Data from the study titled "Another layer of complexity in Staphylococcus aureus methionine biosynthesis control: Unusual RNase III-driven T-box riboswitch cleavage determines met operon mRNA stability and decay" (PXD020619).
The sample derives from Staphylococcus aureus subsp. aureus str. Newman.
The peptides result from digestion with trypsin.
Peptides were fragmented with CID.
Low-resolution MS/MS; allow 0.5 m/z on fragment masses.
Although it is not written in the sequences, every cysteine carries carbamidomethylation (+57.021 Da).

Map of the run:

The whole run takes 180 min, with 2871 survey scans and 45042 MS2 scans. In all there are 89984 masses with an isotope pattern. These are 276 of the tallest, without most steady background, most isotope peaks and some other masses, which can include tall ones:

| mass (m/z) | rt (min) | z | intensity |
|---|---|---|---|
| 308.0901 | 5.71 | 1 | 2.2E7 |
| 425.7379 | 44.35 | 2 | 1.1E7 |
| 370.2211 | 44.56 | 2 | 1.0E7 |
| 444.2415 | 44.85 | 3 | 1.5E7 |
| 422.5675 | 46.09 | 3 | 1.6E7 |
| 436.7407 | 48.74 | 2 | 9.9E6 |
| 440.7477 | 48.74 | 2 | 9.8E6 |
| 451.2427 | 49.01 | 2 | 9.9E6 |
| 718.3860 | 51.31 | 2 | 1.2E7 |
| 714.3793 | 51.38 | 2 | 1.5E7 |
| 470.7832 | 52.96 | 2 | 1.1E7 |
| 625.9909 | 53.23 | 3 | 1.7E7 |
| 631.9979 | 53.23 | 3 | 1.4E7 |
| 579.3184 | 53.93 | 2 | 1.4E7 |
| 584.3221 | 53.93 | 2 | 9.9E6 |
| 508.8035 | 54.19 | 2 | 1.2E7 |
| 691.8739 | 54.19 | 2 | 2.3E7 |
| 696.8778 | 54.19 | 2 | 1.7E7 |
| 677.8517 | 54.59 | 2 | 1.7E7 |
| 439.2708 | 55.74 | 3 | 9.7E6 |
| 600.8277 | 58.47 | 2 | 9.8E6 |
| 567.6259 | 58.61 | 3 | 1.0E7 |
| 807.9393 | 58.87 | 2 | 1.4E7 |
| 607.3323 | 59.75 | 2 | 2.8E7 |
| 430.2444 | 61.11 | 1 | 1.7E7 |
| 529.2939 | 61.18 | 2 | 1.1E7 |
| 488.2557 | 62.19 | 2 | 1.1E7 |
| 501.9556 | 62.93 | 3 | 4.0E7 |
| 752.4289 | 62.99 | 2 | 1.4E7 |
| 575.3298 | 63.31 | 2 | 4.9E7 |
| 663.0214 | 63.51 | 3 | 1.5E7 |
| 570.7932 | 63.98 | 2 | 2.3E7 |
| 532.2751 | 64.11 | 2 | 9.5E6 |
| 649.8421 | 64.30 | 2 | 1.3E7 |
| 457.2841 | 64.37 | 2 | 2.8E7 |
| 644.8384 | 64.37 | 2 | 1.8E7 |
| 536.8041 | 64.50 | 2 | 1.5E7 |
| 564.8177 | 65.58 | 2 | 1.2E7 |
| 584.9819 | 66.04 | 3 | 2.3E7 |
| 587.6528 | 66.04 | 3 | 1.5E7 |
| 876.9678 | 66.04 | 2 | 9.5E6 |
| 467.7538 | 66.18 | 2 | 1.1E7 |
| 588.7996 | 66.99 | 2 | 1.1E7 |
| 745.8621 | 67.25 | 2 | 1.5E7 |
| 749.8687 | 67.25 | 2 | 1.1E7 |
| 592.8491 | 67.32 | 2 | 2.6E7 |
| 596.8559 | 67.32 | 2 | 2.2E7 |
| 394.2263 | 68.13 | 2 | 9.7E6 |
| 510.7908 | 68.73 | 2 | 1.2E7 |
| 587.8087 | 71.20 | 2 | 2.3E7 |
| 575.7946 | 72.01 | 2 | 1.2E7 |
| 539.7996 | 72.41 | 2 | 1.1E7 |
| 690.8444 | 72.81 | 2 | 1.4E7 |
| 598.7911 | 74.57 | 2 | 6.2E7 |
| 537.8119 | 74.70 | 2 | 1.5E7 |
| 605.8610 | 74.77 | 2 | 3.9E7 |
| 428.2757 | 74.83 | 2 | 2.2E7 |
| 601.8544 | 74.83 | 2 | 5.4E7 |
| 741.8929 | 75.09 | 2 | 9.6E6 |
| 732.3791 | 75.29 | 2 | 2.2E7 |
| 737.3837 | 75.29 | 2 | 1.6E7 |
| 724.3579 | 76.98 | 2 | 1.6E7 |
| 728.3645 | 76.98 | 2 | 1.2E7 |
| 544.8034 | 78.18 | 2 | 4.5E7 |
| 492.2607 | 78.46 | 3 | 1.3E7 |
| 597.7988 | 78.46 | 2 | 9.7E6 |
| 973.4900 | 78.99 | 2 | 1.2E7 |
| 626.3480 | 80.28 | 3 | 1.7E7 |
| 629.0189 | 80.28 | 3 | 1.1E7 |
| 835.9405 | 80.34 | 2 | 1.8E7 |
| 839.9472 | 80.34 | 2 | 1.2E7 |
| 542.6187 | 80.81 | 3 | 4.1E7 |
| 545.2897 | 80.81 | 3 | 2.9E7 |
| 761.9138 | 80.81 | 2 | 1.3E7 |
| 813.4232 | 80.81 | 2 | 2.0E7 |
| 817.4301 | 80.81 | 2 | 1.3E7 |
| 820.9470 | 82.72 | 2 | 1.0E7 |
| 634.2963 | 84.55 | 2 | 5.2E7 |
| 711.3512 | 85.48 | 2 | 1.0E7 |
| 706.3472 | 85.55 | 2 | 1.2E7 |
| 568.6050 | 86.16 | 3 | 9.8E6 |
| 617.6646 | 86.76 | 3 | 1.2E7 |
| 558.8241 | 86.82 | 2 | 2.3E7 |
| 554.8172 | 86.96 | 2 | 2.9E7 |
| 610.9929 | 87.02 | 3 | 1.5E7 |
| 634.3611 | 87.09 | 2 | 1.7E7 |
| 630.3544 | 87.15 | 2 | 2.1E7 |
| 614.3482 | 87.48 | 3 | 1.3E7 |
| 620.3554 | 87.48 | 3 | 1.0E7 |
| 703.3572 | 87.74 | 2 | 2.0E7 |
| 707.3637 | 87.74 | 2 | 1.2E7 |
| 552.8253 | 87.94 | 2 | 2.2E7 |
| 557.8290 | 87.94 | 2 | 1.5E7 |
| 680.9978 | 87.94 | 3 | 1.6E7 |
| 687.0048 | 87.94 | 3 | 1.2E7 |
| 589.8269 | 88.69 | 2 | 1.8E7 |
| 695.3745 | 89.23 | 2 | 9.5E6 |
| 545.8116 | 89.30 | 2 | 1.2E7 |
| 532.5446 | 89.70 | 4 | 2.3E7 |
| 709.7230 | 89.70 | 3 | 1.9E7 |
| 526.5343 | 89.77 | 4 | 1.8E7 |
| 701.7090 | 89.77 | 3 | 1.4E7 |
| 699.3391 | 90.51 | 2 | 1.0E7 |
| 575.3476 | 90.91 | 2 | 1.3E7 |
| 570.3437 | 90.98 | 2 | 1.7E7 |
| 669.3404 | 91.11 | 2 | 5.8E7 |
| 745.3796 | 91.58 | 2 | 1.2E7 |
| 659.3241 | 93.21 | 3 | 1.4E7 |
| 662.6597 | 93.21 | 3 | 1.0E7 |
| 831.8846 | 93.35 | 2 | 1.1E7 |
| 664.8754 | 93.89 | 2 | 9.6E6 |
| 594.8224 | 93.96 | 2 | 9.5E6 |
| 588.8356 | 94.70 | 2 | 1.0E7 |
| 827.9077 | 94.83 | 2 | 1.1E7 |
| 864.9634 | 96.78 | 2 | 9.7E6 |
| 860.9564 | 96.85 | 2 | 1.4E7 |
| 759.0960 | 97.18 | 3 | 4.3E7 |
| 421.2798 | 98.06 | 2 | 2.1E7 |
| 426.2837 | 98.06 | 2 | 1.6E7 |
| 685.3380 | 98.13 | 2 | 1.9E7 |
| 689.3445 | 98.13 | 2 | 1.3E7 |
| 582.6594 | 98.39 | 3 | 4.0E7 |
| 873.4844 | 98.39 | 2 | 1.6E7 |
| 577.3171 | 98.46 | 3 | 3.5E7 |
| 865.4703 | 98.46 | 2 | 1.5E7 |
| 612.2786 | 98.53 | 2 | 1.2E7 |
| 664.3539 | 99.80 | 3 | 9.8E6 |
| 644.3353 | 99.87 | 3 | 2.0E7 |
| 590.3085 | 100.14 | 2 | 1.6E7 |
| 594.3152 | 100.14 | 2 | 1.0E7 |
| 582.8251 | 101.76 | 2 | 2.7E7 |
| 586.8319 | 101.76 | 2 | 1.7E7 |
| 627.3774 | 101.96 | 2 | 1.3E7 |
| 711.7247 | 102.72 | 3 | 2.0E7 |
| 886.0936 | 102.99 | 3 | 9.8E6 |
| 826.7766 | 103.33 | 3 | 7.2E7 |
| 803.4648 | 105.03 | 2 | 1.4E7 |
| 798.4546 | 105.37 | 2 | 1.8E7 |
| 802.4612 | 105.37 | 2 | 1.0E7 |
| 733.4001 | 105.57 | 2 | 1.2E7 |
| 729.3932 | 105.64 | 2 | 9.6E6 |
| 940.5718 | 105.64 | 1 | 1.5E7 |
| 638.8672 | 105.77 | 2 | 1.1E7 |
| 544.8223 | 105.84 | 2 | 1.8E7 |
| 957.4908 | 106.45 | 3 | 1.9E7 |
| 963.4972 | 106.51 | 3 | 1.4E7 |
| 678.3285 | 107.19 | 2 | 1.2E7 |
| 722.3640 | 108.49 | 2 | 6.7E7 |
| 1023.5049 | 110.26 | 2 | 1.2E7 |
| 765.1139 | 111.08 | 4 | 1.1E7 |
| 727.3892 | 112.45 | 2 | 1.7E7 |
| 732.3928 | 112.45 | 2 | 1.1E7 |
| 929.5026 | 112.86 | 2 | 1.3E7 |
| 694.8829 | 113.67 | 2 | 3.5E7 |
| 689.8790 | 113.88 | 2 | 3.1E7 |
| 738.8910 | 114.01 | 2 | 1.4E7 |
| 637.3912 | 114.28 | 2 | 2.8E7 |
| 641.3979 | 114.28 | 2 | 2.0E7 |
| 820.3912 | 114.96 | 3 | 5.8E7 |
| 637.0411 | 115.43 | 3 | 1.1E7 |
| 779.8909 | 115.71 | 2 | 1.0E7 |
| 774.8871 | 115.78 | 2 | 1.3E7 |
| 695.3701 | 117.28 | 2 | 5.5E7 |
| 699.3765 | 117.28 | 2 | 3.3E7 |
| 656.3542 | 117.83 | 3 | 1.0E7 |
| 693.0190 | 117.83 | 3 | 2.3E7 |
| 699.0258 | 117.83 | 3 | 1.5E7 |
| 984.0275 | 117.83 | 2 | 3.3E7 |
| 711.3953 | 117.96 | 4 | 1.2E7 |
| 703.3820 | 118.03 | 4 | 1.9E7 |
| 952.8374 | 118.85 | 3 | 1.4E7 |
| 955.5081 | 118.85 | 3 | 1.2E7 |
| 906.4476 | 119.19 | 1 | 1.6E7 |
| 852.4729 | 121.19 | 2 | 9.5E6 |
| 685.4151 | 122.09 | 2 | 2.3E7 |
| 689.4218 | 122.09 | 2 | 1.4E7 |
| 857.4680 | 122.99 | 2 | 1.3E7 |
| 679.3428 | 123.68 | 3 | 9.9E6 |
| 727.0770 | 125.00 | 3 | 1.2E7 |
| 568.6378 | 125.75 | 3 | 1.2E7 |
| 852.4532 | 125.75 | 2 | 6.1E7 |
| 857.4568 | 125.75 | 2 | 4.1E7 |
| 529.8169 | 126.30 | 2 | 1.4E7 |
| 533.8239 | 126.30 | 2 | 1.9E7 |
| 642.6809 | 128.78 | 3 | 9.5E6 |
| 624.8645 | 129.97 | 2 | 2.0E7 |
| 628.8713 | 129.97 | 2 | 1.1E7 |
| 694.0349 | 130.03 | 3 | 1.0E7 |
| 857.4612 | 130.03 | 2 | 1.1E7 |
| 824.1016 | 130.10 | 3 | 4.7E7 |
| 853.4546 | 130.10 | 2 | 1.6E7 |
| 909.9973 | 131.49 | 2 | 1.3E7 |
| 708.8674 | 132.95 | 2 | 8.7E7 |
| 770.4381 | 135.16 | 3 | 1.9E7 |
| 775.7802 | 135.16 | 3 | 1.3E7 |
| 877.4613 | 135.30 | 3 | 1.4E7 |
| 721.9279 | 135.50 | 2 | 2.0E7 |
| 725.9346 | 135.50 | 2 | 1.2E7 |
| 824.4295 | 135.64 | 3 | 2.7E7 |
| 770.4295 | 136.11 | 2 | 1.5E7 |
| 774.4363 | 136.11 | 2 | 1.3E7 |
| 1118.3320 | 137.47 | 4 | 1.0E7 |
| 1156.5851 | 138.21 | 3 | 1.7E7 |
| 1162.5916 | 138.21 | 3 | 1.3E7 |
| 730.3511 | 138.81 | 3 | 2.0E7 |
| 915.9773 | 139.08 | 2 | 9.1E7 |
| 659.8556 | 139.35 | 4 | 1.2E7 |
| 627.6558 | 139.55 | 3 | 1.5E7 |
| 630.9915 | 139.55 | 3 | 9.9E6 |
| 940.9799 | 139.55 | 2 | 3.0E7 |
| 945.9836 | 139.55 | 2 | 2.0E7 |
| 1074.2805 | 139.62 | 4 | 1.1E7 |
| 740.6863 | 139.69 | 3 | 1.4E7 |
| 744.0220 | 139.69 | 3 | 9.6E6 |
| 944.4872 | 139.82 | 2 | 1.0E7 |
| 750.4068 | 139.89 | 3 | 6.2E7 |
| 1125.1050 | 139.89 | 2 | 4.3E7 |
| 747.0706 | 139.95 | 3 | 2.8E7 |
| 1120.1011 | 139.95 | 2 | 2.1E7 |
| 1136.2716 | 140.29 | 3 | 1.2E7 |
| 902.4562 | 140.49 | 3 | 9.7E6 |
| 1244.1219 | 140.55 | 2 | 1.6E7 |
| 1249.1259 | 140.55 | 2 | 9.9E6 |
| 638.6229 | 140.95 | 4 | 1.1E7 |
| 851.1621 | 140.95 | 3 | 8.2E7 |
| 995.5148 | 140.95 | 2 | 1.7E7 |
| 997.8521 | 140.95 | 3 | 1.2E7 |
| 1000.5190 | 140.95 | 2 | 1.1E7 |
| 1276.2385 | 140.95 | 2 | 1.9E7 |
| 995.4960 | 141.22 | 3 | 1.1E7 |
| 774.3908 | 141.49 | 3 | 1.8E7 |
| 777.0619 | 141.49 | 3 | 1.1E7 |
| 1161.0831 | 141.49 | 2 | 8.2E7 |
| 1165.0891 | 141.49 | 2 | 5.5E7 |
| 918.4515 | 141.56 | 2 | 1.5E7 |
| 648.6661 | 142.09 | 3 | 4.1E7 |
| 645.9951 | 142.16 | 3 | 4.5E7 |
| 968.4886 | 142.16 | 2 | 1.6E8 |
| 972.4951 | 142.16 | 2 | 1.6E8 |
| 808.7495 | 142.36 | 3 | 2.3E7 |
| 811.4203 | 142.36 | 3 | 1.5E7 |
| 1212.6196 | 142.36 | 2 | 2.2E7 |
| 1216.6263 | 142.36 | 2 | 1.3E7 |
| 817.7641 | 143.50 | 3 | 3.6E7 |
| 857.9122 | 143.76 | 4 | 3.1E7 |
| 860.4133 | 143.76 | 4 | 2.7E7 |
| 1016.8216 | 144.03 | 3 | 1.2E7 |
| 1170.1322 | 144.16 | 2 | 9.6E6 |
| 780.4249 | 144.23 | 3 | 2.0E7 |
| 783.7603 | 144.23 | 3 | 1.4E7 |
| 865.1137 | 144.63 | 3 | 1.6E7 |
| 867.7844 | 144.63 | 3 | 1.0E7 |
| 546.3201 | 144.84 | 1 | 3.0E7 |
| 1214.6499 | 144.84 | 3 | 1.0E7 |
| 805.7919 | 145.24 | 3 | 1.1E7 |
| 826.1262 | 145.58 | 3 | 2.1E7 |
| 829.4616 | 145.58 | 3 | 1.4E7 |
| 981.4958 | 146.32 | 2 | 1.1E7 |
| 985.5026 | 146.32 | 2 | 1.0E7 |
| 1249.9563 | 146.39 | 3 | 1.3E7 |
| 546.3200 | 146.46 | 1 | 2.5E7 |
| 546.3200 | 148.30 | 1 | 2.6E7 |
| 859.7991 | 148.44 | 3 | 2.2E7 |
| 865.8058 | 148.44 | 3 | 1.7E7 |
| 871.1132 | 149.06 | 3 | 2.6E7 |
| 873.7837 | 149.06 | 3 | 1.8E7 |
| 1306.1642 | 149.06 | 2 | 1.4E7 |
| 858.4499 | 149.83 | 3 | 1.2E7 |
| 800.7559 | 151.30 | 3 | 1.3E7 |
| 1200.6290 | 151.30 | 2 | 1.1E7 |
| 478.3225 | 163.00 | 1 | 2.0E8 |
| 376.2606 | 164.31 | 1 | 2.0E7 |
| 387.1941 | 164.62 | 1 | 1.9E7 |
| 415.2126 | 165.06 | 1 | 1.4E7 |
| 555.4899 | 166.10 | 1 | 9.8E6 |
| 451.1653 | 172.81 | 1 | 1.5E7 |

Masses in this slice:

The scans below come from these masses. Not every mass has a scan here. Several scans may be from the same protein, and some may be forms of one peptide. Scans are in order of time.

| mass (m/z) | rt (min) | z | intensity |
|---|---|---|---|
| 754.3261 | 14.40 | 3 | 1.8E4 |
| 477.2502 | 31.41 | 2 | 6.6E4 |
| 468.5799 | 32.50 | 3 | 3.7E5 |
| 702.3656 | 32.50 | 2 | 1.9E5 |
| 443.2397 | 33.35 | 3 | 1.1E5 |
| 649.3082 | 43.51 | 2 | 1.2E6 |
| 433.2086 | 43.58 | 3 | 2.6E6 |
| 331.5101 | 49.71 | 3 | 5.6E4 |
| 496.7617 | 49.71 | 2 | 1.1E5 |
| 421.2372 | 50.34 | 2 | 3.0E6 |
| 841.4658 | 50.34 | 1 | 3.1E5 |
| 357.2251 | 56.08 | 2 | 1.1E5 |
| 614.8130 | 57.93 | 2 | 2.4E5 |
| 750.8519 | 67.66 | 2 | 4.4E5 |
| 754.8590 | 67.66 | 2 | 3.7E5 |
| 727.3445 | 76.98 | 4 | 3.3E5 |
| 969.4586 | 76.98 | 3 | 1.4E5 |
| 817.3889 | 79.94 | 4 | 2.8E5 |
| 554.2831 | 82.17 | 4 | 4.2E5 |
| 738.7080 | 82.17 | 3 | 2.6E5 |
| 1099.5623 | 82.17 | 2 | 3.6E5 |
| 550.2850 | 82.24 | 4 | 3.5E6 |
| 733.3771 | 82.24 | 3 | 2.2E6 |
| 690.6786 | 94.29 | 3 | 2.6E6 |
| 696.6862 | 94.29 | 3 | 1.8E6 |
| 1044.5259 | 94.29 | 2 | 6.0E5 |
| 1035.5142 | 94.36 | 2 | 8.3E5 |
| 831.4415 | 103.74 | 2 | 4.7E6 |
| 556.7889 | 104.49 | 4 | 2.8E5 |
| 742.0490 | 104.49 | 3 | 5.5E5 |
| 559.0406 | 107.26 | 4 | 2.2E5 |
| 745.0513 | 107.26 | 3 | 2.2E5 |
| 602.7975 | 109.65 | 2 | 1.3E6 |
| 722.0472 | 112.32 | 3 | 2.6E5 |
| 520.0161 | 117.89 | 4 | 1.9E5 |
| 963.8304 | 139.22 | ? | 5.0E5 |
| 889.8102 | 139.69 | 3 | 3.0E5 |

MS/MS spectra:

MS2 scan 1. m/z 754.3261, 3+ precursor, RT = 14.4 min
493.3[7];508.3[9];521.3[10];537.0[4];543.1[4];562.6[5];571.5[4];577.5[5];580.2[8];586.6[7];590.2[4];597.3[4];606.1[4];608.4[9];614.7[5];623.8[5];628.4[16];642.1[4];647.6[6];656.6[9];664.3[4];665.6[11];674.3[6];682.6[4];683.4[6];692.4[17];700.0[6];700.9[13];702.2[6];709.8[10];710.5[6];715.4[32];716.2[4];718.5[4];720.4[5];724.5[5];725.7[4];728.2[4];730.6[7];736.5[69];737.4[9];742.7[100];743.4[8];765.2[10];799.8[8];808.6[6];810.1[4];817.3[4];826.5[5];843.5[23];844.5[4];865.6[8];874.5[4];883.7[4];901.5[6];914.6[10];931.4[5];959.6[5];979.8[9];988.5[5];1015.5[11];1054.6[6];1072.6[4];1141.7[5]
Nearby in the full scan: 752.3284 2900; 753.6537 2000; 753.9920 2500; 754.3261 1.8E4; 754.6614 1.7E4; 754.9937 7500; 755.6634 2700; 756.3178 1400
Plausible peptides:
1) STHGGSDTSANSSGTAQSNNNTR[Label:13C(6)15N(4)] [99%]
Peak identities:
b11++ or y9++	508.3
y11++	580.2
y5	628.4
b15-H2O++	665.6
b16-H2O++	700.9
b16++	709.8
y6	715.4
y7-NH3	826.5
y7	843.5
y7 iso1	844.5
b19-H2O++	865.6
b19++	874.5
b10	901.5
y8	914.6
b21++	988.5
y9 or b11	1015.5
y10-H2O	1054.6
y10	1072.6

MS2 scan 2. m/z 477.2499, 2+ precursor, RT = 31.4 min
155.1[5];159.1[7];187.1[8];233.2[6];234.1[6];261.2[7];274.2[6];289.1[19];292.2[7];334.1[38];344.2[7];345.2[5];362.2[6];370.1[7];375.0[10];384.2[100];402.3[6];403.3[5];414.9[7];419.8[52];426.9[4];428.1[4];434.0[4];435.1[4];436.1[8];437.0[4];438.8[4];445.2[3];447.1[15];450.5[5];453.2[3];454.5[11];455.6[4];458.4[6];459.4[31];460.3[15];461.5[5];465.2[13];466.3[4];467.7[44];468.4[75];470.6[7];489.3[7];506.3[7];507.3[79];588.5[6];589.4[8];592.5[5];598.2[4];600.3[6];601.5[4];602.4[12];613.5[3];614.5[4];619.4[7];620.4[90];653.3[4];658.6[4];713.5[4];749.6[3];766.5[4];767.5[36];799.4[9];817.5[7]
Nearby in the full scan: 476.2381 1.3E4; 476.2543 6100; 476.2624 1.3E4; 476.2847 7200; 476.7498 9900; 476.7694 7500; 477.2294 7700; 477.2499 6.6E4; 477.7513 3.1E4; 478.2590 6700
Plausible peptides:
1) DAFLSQHK[Label:13C(6)15N(2)] [99%]
Peak identities:
y1	155.1
a2	159.1
b2	187.1
y2-H2O	274.2
y2	292.2
b3	334.1
y6++	384.2
y7++	419.8
b4	447.1
precursor-H2O++	468.4
y4-H2O	489.3
y4	507.3
y5-H2O	602.4
y5	620.4
y6	767.5
b7	799.4

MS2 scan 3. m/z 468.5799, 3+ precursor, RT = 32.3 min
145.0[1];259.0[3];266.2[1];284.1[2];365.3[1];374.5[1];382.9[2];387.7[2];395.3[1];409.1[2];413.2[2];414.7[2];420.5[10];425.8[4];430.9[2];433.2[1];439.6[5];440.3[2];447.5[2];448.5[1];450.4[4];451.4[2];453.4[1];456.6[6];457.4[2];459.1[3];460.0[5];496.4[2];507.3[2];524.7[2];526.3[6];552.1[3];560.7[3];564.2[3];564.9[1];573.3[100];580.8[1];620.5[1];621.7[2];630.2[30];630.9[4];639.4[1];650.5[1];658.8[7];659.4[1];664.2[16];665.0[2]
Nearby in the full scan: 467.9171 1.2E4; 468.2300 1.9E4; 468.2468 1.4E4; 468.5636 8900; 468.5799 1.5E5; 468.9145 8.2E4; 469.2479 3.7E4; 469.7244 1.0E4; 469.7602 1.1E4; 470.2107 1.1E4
Plausible peptides:
1) SGNPNR[Label:13C(6)15N(4)]ELLEEK[Label:13C(6)15N(2)] [99%]
Peak identities:
b3	259.0
y2	284.1
y10+++	420.5
b9++	496.4
y4	526.3
y9++	573.3
y10++	630.2
y11++	658.8

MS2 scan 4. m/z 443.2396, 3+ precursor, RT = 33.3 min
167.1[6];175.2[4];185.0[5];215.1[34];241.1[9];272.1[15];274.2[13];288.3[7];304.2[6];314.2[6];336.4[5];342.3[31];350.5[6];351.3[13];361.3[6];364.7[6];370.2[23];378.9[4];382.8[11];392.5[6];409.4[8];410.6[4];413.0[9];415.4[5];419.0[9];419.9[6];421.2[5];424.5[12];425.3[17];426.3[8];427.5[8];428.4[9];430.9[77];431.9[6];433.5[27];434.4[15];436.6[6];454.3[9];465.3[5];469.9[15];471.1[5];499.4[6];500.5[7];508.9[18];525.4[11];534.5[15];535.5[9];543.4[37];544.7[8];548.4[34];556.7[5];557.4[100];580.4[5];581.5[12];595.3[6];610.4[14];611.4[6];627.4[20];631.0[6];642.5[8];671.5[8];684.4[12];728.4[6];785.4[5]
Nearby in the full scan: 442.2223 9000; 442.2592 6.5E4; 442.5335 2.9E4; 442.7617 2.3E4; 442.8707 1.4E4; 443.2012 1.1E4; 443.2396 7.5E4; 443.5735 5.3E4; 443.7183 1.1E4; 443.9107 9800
Plausible peptides:
1) DVKISWGTFFK [75%]
Peak identities:
b2	215.1
b5++	272.1
b9-H2O++	508.9
b5	543.4
y9-H2O++	548.4
y9++	557.4
y6	785.4

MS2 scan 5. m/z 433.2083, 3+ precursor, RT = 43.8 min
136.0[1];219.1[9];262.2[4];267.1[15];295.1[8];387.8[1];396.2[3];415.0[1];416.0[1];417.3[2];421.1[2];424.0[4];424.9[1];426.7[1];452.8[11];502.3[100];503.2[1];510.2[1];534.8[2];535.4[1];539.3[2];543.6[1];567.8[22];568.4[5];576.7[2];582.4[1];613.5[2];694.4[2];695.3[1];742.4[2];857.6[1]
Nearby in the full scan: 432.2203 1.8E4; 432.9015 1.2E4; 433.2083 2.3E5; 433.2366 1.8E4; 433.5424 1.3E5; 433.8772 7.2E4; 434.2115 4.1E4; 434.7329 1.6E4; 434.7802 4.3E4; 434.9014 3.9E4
Plausible peptides:
1) YMVIREDEDK [99%]
Peak identities:
y2	262.2
a2	267.1
b2	295.1
y6++	396.2
y7++	452.8
y8++	502.3

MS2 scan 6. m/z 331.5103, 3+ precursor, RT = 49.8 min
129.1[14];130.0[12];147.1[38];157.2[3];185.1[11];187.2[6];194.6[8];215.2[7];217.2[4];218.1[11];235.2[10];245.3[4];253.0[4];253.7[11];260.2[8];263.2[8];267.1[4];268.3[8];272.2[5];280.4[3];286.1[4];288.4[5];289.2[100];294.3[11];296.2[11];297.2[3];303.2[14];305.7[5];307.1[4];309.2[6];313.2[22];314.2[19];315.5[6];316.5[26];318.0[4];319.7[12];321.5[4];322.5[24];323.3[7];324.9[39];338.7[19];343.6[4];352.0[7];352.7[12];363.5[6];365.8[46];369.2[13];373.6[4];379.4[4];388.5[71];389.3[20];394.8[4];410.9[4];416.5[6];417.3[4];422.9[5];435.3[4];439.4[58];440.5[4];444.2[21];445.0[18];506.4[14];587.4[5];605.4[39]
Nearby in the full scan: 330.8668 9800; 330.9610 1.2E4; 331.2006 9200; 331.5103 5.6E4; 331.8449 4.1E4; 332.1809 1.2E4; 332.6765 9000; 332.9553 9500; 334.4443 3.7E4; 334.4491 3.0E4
Plausible peptides:
1) DFKDVVNR [99%]
Peak identities:
a2	235.2
b4++	253.7
b2	263.2
y2	289.2
b5-H2O++	294.3
b5++	303.2
b6++	352.7
y6++	365.8
y3	388.5
y3 iso1	389.3
y7++	439.4
b4	506.4
b5	605.4

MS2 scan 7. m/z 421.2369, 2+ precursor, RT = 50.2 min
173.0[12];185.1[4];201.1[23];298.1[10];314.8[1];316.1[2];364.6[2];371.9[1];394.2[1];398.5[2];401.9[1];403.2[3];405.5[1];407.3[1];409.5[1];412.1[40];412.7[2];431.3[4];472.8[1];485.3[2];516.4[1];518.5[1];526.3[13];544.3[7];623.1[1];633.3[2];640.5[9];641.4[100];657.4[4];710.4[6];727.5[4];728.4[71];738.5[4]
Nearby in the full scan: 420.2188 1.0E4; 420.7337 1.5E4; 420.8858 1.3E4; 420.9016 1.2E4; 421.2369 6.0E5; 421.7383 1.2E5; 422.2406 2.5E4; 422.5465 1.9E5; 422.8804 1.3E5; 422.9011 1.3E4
Plausible peptides:
1) ISDDIIR[Label:13C(6)15N(4)] [99%]
Peak identities:
a2	173.0
y1	185.1
b2	201.1
y2 or b3-H2O	298.1
b3	316.1
a4	403.2
precursor-H2O++	412.1
b4	431.3
y4 or b5-H2O	526.3
b5	544.3
y5	641.4
b6	657.4
y6-H2O	710.4
y6	728.4

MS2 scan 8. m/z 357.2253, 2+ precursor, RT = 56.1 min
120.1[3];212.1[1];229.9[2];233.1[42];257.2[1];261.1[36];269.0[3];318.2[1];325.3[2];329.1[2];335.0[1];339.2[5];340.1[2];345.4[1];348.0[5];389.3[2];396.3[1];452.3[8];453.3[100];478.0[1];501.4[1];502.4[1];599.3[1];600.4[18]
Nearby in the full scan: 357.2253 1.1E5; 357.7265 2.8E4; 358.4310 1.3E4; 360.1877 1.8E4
Plausible peptides:
1) LFGAIGK[Label:13C(6)15N(2)] [99%]
Peak identities:
Imm-F	120.1
a2	233.1
b2	261.1
y3	325.3
y5	453.3
y6	600.4

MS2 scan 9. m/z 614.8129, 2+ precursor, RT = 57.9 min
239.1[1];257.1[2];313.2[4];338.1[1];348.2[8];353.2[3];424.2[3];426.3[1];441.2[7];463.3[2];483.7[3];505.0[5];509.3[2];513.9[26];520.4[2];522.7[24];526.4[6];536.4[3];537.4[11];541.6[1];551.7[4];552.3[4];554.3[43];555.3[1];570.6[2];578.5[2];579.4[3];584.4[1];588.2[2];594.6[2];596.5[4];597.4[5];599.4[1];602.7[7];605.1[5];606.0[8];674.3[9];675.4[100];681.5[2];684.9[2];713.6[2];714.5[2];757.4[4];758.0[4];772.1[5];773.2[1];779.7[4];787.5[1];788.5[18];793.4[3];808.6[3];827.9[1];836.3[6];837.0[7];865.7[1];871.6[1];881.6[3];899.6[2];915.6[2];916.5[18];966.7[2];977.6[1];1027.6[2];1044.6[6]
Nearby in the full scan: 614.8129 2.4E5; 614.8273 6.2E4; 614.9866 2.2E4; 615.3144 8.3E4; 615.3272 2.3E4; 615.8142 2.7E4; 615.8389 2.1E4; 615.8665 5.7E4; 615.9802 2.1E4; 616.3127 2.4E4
Plausible peptides:
1) AIQQLPDDYR[Label:13C(6)15N(4)] [99%]
Peak identities:
b3	313.2
y2	348.2
b4-NH3	424.2
b4	441.2
y3	463.3
y8-H2O++	513.9
y8++	522.7
a5	526.4
b5-H2O	536.4
b5-NH3	537.4
b5	554.3
b5 iso1	555.3
y9++	579.4
precursor-H2O++	606.0
y5	675.4
y6	788.5
b8	881.6
y7-NH3	899.6
y7	916.5

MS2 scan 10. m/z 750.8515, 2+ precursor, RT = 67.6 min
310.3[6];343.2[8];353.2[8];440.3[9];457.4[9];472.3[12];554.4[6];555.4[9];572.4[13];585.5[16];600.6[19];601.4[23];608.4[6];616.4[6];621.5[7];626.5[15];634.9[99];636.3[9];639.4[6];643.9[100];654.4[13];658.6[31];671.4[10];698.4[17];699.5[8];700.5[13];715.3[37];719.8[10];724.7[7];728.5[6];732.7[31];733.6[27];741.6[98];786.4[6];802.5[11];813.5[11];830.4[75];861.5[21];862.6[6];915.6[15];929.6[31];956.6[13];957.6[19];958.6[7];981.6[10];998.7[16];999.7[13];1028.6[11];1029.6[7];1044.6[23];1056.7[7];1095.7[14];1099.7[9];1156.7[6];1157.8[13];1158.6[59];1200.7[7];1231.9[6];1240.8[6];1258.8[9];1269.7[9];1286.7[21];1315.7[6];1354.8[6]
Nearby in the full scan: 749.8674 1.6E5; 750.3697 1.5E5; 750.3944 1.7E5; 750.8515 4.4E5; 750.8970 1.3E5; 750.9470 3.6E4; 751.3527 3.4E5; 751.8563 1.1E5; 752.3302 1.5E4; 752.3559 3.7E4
Plausible peptides:
1) TLQNDVDNGSFYK [99%]
Peak identities:
y2	310.3
b3	343.2
b4-NH3 or y3-NH3	440.3
y3 or b4	457.4
b5-H2O	554.4
b5-NH3	555.4
b5	572.4
y5	601.4
y11-H2O++	634.9
y11++	643.9
b6-NH3	654.4
b6	671.4
y6-NH3	698.4
y6-NH3 iso1	699.5
y12++	700.5
y6	715.3
precursor-H2O++	741.6
b7	786.4
y7-NH3	813.5
y7	830.4
y8	929.6
b9	957.6
b9 iso1	958.6
y9 or b10	1044.6
y10	1158.6
y11-NH3	1269.7
y11	1286.7
b12	1354.8

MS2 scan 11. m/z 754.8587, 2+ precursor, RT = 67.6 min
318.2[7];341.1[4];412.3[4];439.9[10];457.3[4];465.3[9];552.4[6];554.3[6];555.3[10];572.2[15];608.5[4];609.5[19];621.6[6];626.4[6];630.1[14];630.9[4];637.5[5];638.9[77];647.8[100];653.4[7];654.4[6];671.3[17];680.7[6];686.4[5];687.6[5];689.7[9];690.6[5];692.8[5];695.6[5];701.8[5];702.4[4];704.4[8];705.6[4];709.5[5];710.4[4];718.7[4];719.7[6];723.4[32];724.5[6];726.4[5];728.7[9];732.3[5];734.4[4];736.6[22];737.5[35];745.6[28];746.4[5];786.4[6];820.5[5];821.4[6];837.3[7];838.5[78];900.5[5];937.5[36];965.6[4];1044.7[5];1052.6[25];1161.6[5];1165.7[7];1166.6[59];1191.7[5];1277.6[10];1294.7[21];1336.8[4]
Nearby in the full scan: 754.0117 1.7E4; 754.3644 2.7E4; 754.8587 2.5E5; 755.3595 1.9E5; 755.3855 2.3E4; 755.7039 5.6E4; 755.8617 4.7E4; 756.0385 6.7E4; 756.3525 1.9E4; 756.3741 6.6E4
Relative to scan 10, the neutral mass is about 8.01 Da heavier. Shared peaks include that scan's b5, b6 and b7. Moved by the same mass: scan 10's y2 to 318.2, y5 to 609.5, y6 to 723.4, y7 to 838.5, y8 to 937.5.
Plausible peptides:
1) TLQNDVDNGSFYK[Label:13C(6)15N(2)] [99%]
Peak identities:
y2	318.2
b4	457.3
y3	465.3
y4	552.4
b5-H2O	554.3
b5-NH3	555.3
b5	572.2
y5	609.5
y11-H2O++	638.9
y11++	647.8
b6-H2O	653.4
b6	671.3
y12++	704.4
y6	723.4
y6 iso1	724.5
b7	786.4
y7-H2O	820.5
y7-NH3	821.4
y7	838.5
b8	900.5
y8	937.5
y9	1052.6
y10	1166.6
b11	1191.7
y11-NH3	1277.6
y11	1294.7

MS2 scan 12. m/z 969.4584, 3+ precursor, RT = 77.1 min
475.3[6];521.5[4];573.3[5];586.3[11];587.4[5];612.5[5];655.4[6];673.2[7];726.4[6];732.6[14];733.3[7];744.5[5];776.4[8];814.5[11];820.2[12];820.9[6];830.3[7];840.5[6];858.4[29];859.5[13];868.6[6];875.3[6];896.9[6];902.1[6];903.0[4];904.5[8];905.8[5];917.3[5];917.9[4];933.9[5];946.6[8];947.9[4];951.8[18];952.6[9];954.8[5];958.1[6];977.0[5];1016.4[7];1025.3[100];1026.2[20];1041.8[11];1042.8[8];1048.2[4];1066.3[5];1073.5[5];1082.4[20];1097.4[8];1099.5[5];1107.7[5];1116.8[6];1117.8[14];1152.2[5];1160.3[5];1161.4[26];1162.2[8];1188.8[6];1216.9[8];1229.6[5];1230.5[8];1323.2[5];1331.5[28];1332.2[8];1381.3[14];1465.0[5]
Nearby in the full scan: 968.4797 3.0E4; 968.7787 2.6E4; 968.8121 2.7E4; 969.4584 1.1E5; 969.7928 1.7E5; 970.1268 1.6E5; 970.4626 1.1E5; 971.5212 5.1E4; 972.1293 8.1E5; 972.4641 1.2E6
Plausible peptides:
1) GVEYHSANPPLYDSSTFHQTSLGGDVK [99%]
Peak identities:
y5	475.3
b5	586.3
b5 iso1	587.4
b6-H2O	655.4
b7-H2O	726.4
y14++	732.6
b7	744.5
y8	776.4
y23+++	820.2
b8	858.4
b8 iso1	859.5
y9	904.5
y19++	1025.3
y20++	1082.4
b20++	1116.8
y21++	1117.8
b21++	1160.3
y22++	1161.4
y11	1188.8
b22++	1216.9
y23++	1229.6
b25++	1331.5

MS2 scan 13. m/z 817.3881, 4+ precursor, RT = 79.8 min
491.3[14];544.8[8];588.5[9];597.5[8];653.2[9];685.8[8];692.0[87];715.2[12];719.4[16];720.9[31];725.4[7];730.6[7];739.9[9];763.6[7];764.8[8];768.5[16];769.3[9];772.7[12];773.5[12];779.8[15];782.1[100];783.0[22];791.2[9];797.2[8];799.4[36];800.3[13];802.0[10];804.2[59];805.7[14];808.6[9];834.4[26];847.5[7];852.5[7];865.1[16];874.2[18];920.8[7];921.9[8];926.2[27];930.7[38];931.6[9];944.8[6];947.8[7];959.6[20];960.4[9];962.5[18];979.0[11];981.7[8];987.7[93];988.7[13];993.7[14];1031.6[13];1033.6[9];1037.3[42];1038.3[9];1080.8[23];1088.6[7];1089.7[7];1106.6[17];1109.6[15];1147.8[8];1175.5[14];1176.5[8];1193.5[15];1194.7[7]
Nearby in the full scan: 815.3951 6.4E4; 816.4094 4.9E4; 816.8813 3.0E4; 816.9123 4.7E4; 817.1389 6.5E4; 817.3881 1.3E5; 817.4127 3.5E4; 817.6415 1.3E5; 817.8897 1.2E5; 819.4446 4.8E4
Plausible peptides:
1) DGEDFKRPSSVSGSIPSINVSGSQDNNTTNR with an M+1 precursor [80%]
2) DGEDFKRPSSVSGSIPSIN[Deamidated]VSGSQDNNTTNR [5%]
Deamidation and a 13C precursor both add about 1 Da.
Peak identities under the best match:
y4	491.3
y11++	597.5
b20+++	692.0
y6	719.4
b21+++	720.9
b14++	725.4
b15++	782.1
y15++	804.2
y7	834.4
y16++	852.5
b17-H2O++	865.1
b17++	874.2
b18++	930.7
y8	962.5
b19++	987.7
b20++	1037.3
b21++	1080.8
y10-H2O	1088.6
y10	1106.6
y11-H2O	1175.5
y11	1193.5

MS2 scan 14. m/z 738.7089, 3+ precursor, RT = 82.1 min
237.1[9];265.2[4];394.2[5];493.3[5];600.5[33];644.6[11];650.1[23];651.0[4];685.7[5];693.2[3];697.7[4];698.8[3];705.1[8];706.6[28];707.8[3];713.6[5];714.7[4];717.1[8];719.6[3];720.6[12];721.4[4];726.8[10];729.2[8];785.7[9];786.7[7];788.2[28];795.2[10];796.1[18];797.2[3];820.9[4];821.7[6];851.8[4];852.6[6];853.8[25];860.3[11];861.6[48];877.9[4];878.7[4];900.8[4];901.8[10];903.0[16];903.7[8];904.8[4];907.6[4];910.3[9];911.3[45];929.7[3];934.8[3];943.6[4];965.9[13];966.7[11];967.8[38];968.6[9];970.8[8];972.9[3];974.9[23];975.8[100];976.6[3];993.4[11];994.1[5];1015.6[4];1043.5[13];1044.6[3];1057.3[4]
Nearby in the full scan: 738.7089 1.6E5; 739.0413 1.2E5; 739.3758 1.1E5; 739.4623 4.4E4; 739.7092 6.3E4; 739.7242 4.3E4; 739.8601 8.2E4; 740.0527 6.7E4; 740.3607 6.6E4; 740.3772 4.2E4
Plausible peptides:
1) TYEVM[Oxidation]YIVRPNIEEDAKK [99%]
Peak identities:
a2	237.1
b2	265.2
b3	394.2
b4	493.3
y10++	600.5
y11++	650.1
y17+++	705.1
y12++	706.6
y13++	788.2
y14++	861.6
y15++	911.3
y16++	975.8
b8	1015.6
y9	1043.5
y9 iso1	1044.6
y17++	1057.3

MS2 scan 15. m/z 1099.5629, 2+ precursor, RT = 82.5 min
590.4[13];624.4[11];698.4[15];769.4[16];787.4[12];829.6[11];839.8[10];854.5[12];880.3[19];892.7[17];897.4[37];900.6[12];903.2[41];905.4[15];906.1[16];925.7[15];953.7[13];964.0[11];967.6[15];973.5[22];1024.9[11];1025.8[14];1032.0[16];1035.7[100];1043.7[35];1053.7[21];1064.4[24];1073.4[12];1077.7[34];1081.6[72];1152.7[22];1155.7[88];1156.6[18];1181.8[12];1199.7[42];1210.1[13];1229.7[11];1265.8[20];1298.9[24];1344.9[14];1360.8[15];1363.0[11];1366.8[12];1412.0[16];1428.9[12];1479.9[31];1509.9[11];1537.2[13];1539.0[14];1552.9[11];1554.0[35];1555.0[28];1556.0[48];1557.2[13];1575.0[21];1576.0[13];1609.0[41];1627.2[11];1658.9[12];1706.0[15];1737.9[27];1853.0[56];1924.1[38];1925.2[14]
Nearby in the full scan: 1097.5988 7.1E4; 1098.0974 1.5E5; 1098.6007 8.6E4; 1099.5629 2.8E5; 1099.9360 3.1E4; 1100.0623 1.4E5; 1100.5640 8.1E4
Relative to scan 14, the neutral mass is about 15.99 Da lighter. The peaks in common include scan 14's y9. Shifted by that mass, divided by the ion's charge: that scan's y15++ to 903.2, y16++ to 967.6.
Plausible peptides:
1) TYEVMYIVRPNIEEDAKK [99%]
Peak identities:
y5	590.4
b5	624.4
b6-H2O	769.4
b6	787.4
b7	900.6
y15++	903.2
y16++	967.6
y9	1043.7
b9	1155.7
b9 iso1	1156.6
y10	1199.7
y11	1298.9
b11	1366.8
y12	1412.0
b12	1479.9
y13	1575.0
y13 iso1	1576.0
b13	1609.0
y14	1706.0
b14	1737.9
b15	1853.0
b16	1924.1
b16 iso1	1925.2

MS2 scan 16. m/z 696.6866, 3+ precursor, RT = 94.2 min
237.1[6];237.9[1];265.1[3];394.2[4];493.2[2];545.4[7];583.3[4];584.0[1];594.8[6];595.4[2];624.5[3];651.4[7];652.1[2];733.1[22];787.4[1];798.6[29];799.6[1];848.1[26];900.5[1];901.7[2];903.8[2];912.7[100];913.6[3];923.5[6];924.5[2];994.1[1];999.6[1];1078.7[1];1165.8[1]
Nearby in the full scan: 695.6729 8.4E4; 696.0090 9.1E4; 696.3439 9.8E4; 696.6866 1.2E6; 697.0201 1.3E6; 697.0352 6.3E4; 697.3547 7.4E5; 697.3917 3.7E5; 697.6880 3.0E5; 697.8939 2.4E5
Relative to scan 15, the neutral mass is about 110.07 Da lighter. Recurring here: that scan's b5, b6 and b7. Moved by the same mass, divided by the ion's charge: scan 15's y15++ to 848.1 (y14++ here), y16++ to 912.7 (y15++ here).
Plausible peptides:
1) TYEVMYIVR[Label:13C(6)15N(4)]PNIEEDAK[Label:13C(6)15N(2)] [99%]
Peak identities:
a2	237.1
b2	265.1
b3	394.2
b4	493.2
y9++	545.4
b9++	583.3
y10++	594.8
b5	624.5
y11++	651.4
y12++	733.1
b6	787.4
y13++	798.6
y14++	848.1
b7	900.5
y15++	912.7
y8	923.5
y8 iso1	924.5
b8	999.6

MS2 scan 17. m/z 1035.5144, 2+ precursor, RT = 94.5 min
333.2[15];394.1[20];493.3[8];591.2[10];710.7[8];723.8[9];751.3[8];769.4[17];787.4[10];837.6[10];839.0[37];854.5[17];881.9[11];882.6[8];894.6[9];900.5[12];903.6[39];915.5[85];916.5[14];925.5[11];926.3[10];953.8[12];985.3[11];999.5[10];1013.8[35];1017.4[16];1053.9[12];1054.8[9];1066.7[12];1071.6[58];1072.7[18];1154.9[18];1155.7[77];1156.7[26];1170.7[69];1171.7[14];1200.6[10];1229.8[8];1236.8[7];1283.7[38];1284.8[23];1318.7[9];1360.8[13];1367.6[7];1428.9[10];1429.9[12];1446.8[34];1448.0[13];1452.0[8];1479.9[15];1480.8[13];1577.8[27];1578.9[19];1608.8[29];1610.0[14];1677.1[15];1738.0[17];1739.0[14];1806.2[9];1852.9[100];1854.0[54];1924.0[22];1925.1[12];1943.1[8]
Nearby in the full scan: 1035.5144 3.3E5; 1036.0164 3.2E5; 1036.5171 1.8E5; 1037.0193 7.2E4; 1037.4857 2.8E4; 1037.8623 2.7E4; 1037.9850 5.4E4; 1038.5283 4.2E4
Against scan 15, the neutral mass is about 128.10 Da lighter. Recurring here: scan 15's b6, b7, b9, b12, b13, b14, b15 and b16. Shifted by that mass: that scan's y9 to 915.5 (y8 here), y10 to 1071.6 (y9 here), y11 to 1170.7 (y10 here), y12 to 1283.7 (y11 here), y13 to 1446.8 (y12 here).
Plausible peptides:
1) TYEVMYIVRPNIEEDAK [99%]
Peak identities:
y3	333.2
b3	394.1
b4	493.3
y5	591.2
b6-H2O	769.4
b6	787.4
y14++	839.0
b7-H2O	882.6
y15-H2O++	894.6
b7	900.5
y15++	903.6
y8	915.5
y8 iso1	916.5
y16++	985.3
b8	999.5
y9	1071.6
y9 iso1	1072.7
b9	1155.7
b9 iso1	1156.7
y10	1170.7
y10 iso1	1171.7
y11	1283.7
y11 iso1	1284.8
y12-H2O	1428.9
y12	1446.8
y12 iso1	1448.0
b12	1479.9
b12 iso1	1480.8
y13	1577.8
y13 iso1	1578.9
b13	1608.8
b13 iso1	1610.0
b14	1738.0
b14 iso1	1739.0
b15	1852.9
b15 iso1	1854.0
b16	1924.0
b16 iso1	1925.1

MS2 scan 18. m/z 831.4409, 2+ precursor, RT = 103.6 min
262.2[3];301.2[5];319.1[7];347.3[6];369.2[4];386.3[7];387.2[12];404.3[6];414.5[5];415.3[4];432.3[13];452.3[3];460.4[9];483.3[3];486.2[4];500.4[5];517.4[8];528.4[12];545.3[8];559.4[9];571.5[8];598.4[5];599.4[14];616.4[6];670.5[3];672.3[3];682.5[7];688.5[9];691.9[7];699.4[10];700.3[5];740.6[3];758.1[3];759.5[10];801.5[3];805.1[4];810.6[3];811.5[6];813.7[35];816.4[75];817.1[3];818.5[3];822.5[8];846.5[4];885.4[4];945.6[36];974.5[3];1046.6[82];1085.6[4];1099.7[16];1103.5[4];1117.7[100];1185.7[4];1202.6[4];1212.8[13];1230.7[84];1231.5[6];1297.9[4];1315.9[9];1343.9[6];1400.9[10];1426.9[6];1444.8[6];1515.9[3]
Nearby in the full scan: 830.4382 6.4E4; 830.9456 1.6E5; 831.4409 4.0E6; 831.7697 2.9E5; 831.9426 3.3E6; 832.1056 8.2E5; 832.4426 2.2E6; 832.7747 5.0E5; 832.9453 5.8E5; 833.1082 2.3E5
Plausible peptides:
1) FNGILATEGAEVLEAK [99%]
Peak identities:
b2	262.2
b3-H2O	301.2
b3	319.1
y3	347.3
a4	404.3
b4	432.3
y4	460.4
a5	517.4
b5-NH3	528.4
b5	545.3
y5	559.4
b6-H2O	598.4
b6-NH3	599.4
b6	616.4
y6-H2O	670.5
y6	688.5
b7-H2O	699.4
y15++	758.1
y7	759.5
y8	816.4
a8	818.5
precursor-H2O++	822.5
b8	846.5
b9-H2O	885.4
y9	945.6
b10	974.5
y10	1046.6
b11-H2O	1085.6
y11-H2O	1099.7
b11	1103.5
y11	1117.7
b12-NH3	1185.7
b12	1202.6
y12-H2O	1212.8
y12	1230.7
y12 iso1	1231.5
b13-H2O	1297.9
b13	1315.9
y13	1343.9
y14	1400.9
b14-H2O	1426.9
b14	1444.8
b15	1515.9

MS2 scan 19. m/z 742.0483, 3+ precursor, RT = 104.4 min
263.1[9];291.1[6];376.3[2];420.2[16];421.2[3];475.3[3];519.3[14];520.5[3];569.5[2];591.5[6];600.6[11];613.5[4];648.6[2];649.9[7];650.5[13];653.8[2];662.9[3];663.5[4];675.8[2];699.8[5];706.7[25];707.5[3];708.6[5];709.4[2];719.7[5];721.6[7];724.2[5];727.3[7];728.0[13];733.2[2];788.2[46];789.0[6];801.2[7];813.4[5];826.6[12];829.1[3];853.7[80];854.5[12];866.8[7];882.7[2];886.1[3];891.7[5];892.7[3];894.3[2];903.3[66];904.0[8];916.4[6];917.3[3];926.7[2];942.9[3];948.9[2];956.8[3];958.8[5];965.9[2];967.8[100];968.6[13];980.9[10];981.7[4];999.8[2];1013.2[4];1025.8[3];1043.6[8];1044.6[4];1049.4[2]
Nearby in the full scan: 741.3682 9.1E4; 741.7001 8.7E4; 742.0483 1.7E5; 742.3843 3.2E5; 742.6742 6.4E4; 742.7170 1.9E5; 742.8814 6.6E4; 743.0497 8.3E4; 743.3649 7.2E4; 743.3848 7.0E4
Against scan 15, this peptide measures about 26.01 Da heavier. Recurring here: that scan's y9, y15++ and y16++. Shifted by that mass: that scan's b6 to 813.4.
Plausible peptides:
1) [Delta:H(2)C(2)]-TYEVMYIVRPNIEEDAKK [90%]
Peak identities:
a2	263.1
b2	291.1
b3	420.2
b3 iso1	421.2
b4	519.3
y10++	600.6
y11++	649.9
y12++	706.7
y13++	788.2
b6	813.4
y14++	853.7
b14++	882.7
y15++	903.3
y16++	967.8
y9	1043.6
y9 iso1	1044.6

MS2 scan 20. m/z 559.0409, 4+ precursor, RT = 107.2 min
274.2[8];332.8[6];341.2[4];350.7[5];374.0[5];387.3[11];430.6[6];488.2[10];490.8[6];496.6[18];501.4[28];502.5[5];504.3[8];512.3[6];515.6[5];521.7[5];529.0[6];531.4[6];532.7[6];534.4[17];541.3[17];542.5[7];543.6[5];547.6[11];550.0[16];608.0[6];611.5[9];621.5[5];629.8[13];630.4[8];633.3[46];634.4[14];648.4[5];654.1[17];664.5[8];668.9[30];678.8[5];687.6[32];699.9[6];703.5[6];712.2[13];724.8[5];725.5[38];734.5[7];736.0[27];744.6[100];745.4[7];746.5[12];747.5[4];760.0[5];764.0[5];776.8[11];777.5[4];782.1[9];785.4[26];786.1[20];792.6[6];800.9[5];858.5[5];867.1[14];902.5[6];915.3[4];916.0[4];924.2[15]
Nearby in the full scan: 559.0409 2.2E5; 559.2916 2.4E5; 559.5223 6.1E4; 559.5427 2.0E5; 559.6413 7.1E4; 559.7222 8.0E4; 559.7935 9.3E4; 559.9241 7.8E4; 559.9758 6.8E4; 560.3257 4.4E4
Plausible peptides:
1) RLAYEINDFKDGFYNIVR [99%]
Peak identities:
y2	274.2
b3	341.2
y3	387.3
b8++	488.2
y4	501.4
y4 iso1	502.5
b4	504.3
y10++	629.8
b5	633.3
b5 iso1	634.4
b16+++	654.1
y5	664.5
y11++	687.6
b12++	712.2
y12++	744.6
b6	746.5
b6 iso1	747.5
b13++	785.4
y13++	800.9
b14++	867.1
b15++	924.2

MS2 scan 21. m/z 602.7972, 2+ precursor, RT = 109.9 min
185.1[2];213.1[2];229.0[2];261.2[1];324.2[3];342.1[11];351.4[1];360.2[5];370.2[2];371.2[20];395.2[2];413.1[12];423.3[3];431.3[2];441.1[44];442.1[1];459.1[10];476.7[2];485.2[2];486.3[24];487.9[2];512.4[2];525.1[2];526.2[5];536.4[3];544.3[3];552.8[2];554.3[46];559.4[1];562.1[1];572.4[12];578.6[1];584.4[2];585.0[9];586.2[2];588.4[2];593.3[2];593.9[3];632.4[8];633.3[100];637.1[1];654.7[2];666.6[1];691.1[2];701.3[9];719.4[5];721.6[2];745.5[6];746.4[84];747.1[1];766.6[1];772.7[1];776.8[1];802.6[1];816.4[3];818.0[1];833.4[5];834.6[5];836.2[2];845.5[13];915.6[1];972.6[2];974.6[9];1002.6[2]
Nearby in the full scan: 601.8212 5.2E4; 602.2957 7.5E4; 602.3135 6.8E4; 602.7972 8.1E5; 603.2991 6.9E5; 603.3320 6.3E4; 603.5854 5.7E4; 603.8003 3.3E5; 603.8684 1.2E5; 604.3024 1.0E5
Plausible peptides:
1) ETEVIFDWR[Label:13C(6)15N(4)] [99%]
Peak identities:
b2-H2O	213.1
b3-H2O	342.1
b3	360.2
y2	371.2
y6++	423.3
b4-H2O	441.1
b4-H2O iso1	442.1
b4	459.1
y3	486.3
a5	544.3
b5-H2O	554.3
b5	572.4
precursor-H2O++	593.9
y4	633.3
b6-H2O	701.3
b6	719.4
y5	746.4
b7-H2O	816.4
y6	845.5
y7	974.6

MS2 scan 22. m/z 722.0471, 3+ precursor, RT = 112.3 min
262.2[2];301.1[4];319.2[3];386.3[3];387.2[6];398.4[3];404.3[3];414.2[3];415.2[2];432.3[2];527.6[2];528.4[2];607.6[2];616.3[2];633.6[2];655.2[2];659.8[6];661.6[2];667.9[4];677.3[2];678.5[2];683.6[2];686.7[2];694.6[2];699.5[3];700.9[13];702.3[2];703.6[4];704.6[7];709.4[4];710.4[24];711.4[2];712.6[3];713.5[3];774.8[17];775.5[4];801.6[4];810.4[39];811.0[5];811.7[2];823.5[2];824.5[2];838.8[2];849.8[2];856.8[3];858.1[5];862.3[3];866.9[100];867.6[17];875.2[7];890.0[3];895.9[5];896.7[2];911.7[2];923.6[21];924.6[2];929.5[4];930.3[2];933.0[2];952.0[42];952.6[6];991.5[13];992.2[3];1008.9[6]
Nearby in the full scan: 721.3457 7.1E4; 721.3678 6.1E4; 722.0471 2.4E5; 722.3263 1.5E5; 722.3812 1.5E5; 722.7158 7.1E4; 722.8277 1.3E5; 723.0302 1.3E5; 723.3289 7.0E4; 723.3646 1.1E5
Compared with scan 18, this peptide measures about 502.25 Da heavier. Recurring here: that scan's b2, b3 and b4.
Plausible peptides:
1) FNGILATEGAEVLEAK[Label:13C(6)15N(2)]DWGK[Label:13C(6)15N(2)] [90%]
Peak identities:
b2	262.2
b3	319.2
y3	398.4
b4-H2O	414.2
b4	432.3
b7-H2O	699.5
y14++	774.8
y15++	810.4
y16++	866.9
y17++	923.6
y18++	952.0

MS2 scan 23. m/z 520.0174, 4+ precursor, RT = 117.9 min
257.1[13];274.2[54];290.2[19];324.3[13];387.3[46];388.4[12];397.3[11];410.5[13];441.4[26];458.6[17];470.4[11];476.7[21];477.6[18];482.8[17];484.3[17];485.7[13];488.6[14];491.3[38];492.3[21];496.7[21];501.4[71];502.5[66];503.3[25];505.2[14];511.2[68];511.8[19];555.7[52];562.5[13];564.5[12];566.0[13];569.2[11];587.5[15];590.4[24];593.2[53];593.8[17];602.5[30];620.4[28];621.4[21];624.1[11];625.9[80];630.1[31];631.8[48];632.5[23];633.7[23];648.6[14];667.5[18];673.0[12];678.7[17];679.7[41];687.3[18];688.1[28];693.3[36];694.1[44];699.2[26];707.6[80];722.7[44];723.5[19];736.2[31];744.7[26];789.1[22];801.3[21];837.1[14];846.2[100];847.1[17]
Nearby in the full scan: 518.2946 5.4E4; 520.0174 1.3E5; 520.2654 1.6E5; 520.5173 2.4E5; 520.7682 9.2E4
Relative to scan 20, this peptide measures about 156.09 Da lighter. The peaks in common include scan 20's y2, y3, y4, y10++ and y12++. Moved by the same mass, divided by the ion's charge: that scan's b6 to 590.4 (b5 here), b13++ to 707.6 (b12++ here), b14++ to 789.1 (b13++ here), b15++ to 846.2 (b14++ here).
Plausible peptides:
1) LAYEINDFKDGFYNIVR [99%]
Peak identities:
y2	274.2
y3	387.3
y3 iso1	388.4
y4	501.4
b5	590.4
y10++	630.1
y15+++	631.8
y11++ or b6-NH3	687.3
b12++	707.6
y12++	744.7
b13++	789.1
y13++ or b7-H2O	801.3
b14++	846.2

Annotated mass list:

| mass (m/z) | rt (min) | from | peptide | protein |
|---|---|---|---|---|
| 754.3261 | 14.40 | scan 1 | STHGGSDTSANSSGTAQSNNNTR[Label:13C(6)15N(4)] | pbpB |
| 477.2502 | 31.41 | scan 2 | DAFLSQHK[Label:13C(6)15N(2)] | pbpB |
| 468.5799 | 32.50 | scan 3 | SGNPNR[Label:13C(6)15N(4)]ELLEEK[Label:13C(6)15N(2)] | cysteine-S-conjugate beta-lyase (A0A0H3K6W7) |
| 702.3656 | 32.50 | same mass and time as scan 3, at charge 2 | SGNPNR[Label:13C(6)15N(4)]ELLEEK[Label:13C(6)15N(2)] | cysteine-S-conjugate beta-lyase (A0A0H3K6W7) |
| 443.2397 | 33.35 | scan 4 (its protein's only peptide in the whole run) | DVKISWGTFFK (uncertain) | arsB, if the peptide is right (rests on one peptide) |
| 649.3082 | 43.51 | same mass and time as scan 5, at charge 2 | YMVIREDEDK | rpsF |
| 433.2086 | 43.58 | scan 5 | YMVIREDEDK | rpsF |
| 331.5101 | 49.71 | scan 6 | DFKDVVNR | pbpB |
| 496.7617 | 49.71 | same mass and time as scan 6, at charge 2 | DFKDVVNR | pbpB |
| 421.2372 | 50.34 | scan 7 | ISDDIIR[Label:13C(6)15N(4)] | rpsF |
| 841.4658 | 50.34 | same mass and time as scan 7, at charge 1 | ISDDIIR[Label:13C(6)15N(4)] | rpsF |
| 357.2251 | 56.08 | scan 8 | LFGAIGK[Label:13C(6)15N(2)] | pbpB |
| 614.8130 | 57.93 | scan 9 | AIQQLPDDYR[Label:13C(6)15N(4)] | NWMN_0972 (or a close relative) |
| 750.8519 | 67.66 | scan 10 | TLQNDVDNGSFYK | pbpB |
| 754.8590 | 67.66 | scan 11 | TLQNDVDNGSFYK[Label:13C(6)15N(2)] | pbpB |
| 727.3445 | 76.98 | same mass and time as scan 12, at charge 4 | GVEYHSANPPLYDSSTFHQTSLGGDVK | cysteine-S-conjugate beta-lyase (A0A0H3K6W7) |
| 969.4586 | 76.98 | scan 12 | GVEYHSANPPLYDSSTFHQTSLGGDVK | cysteine-S-conjugate beta-lyase (A0A0H3K6W7) |
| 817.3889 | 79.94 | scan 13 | DGEDFKRPSSVSGSIPSINVSGSQDNNTTNR with an M+1 precursor (uncertain) | pbpB |
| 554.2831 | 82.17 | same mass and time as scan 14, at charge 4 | TYEVM[Oxidation]YIVRPNIEEDAKK | rpsF |
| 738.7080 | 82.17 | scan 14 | TYEVM[Oxidation]YIVRPNIEEDAKK | rpsF |
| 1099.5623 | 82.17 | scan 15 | TYEVMYIVRPNIEEDAKK | rpsF |
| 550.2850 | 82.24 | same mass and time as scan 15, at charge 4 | TYEVMYIVRPNIEEDAKK | rpsF |
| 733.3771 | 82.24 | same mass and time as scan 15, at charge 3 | TYEVMYIVRPNIEEDAKK | rpsF |
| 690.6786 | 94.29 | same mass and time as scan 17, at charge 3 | TYEVMYIVRPNIEEDAK | rpsF |
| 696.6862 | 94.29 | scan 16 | TYEVMYIVR[Label:13C(6)15N(4)]PNIEEDAK[Label:13C(6)15N(2)] | rpsF |
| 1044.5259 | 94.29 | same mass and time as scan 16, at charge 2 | TYEVMYIVR[Label:13C(6)15N(4)]PNIEEDAK[Label:13C(6)15N(2)] | rpsF |
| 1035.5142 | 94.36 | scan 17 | TYEVMYIVRPNIEEDAK | rpsF |
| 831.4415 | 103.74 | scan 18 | FNGILATEGAEVLEAK | rpsF |
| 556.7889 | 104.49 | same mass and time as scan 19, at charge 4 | [Delta:H(2)C(2)]-TYEVMYIVRPNIEEDAKK | rpsF |
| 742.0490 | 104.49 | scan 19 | [Delta:H(2)C(2)]-TYEVMYIVRPNIEEDAKK | rpsF |
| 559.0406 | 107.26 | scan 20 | RLAYEINDFKDGFYNIVR | rpsF |
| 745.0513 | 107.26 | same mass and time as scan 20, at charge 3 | RLAYEINDFKDGFYNIVR | rpsF |
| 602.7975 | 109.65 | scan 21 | ETEVIFDWR[Label:13C(6)15N(4)] | cysteine-S-conjugate beta-lyase (A0A0H3K6W7) |
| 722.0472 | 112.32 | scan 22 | FNGILATEGAEVLEAK[Label:13C(6)15N(2)]DWGK[Label:13C(6)15N(2)] | rpsF |
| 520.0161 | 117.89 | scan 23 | LAYEINDFKDGFYNIVR | rpsF |
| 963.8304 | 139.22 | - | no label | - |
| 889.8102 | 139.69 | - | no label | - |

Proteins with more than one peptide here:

- Scans 1, 2, 6, 8, 10, 11 and 13: 6 peptides of Penicillin binding protein 2 (pbpB, A0A0H3KCS5). These scans cover residues 129-135, 156-163, 342-354, 380-387 and 659-712 of its 727 residues.
- Scans 3, 12 and 21: 3 peptides of cysteine-S-conjugate beta-lyase (NWMN_0350, A0A0H3K6W7). These scans cover residues 6-14, 16-42 and 48-59 of its 386 residues.
- Scans 5, 7, 14, 15, 16, 17, 18, 19, 20, 22 and 23: 8 peptides of Small ribosomal subunit protein bS6 (rpsF, A6QE47). These scans cover residues 3-20, 26-45, 47-64 and 82-98 of its 98 residues.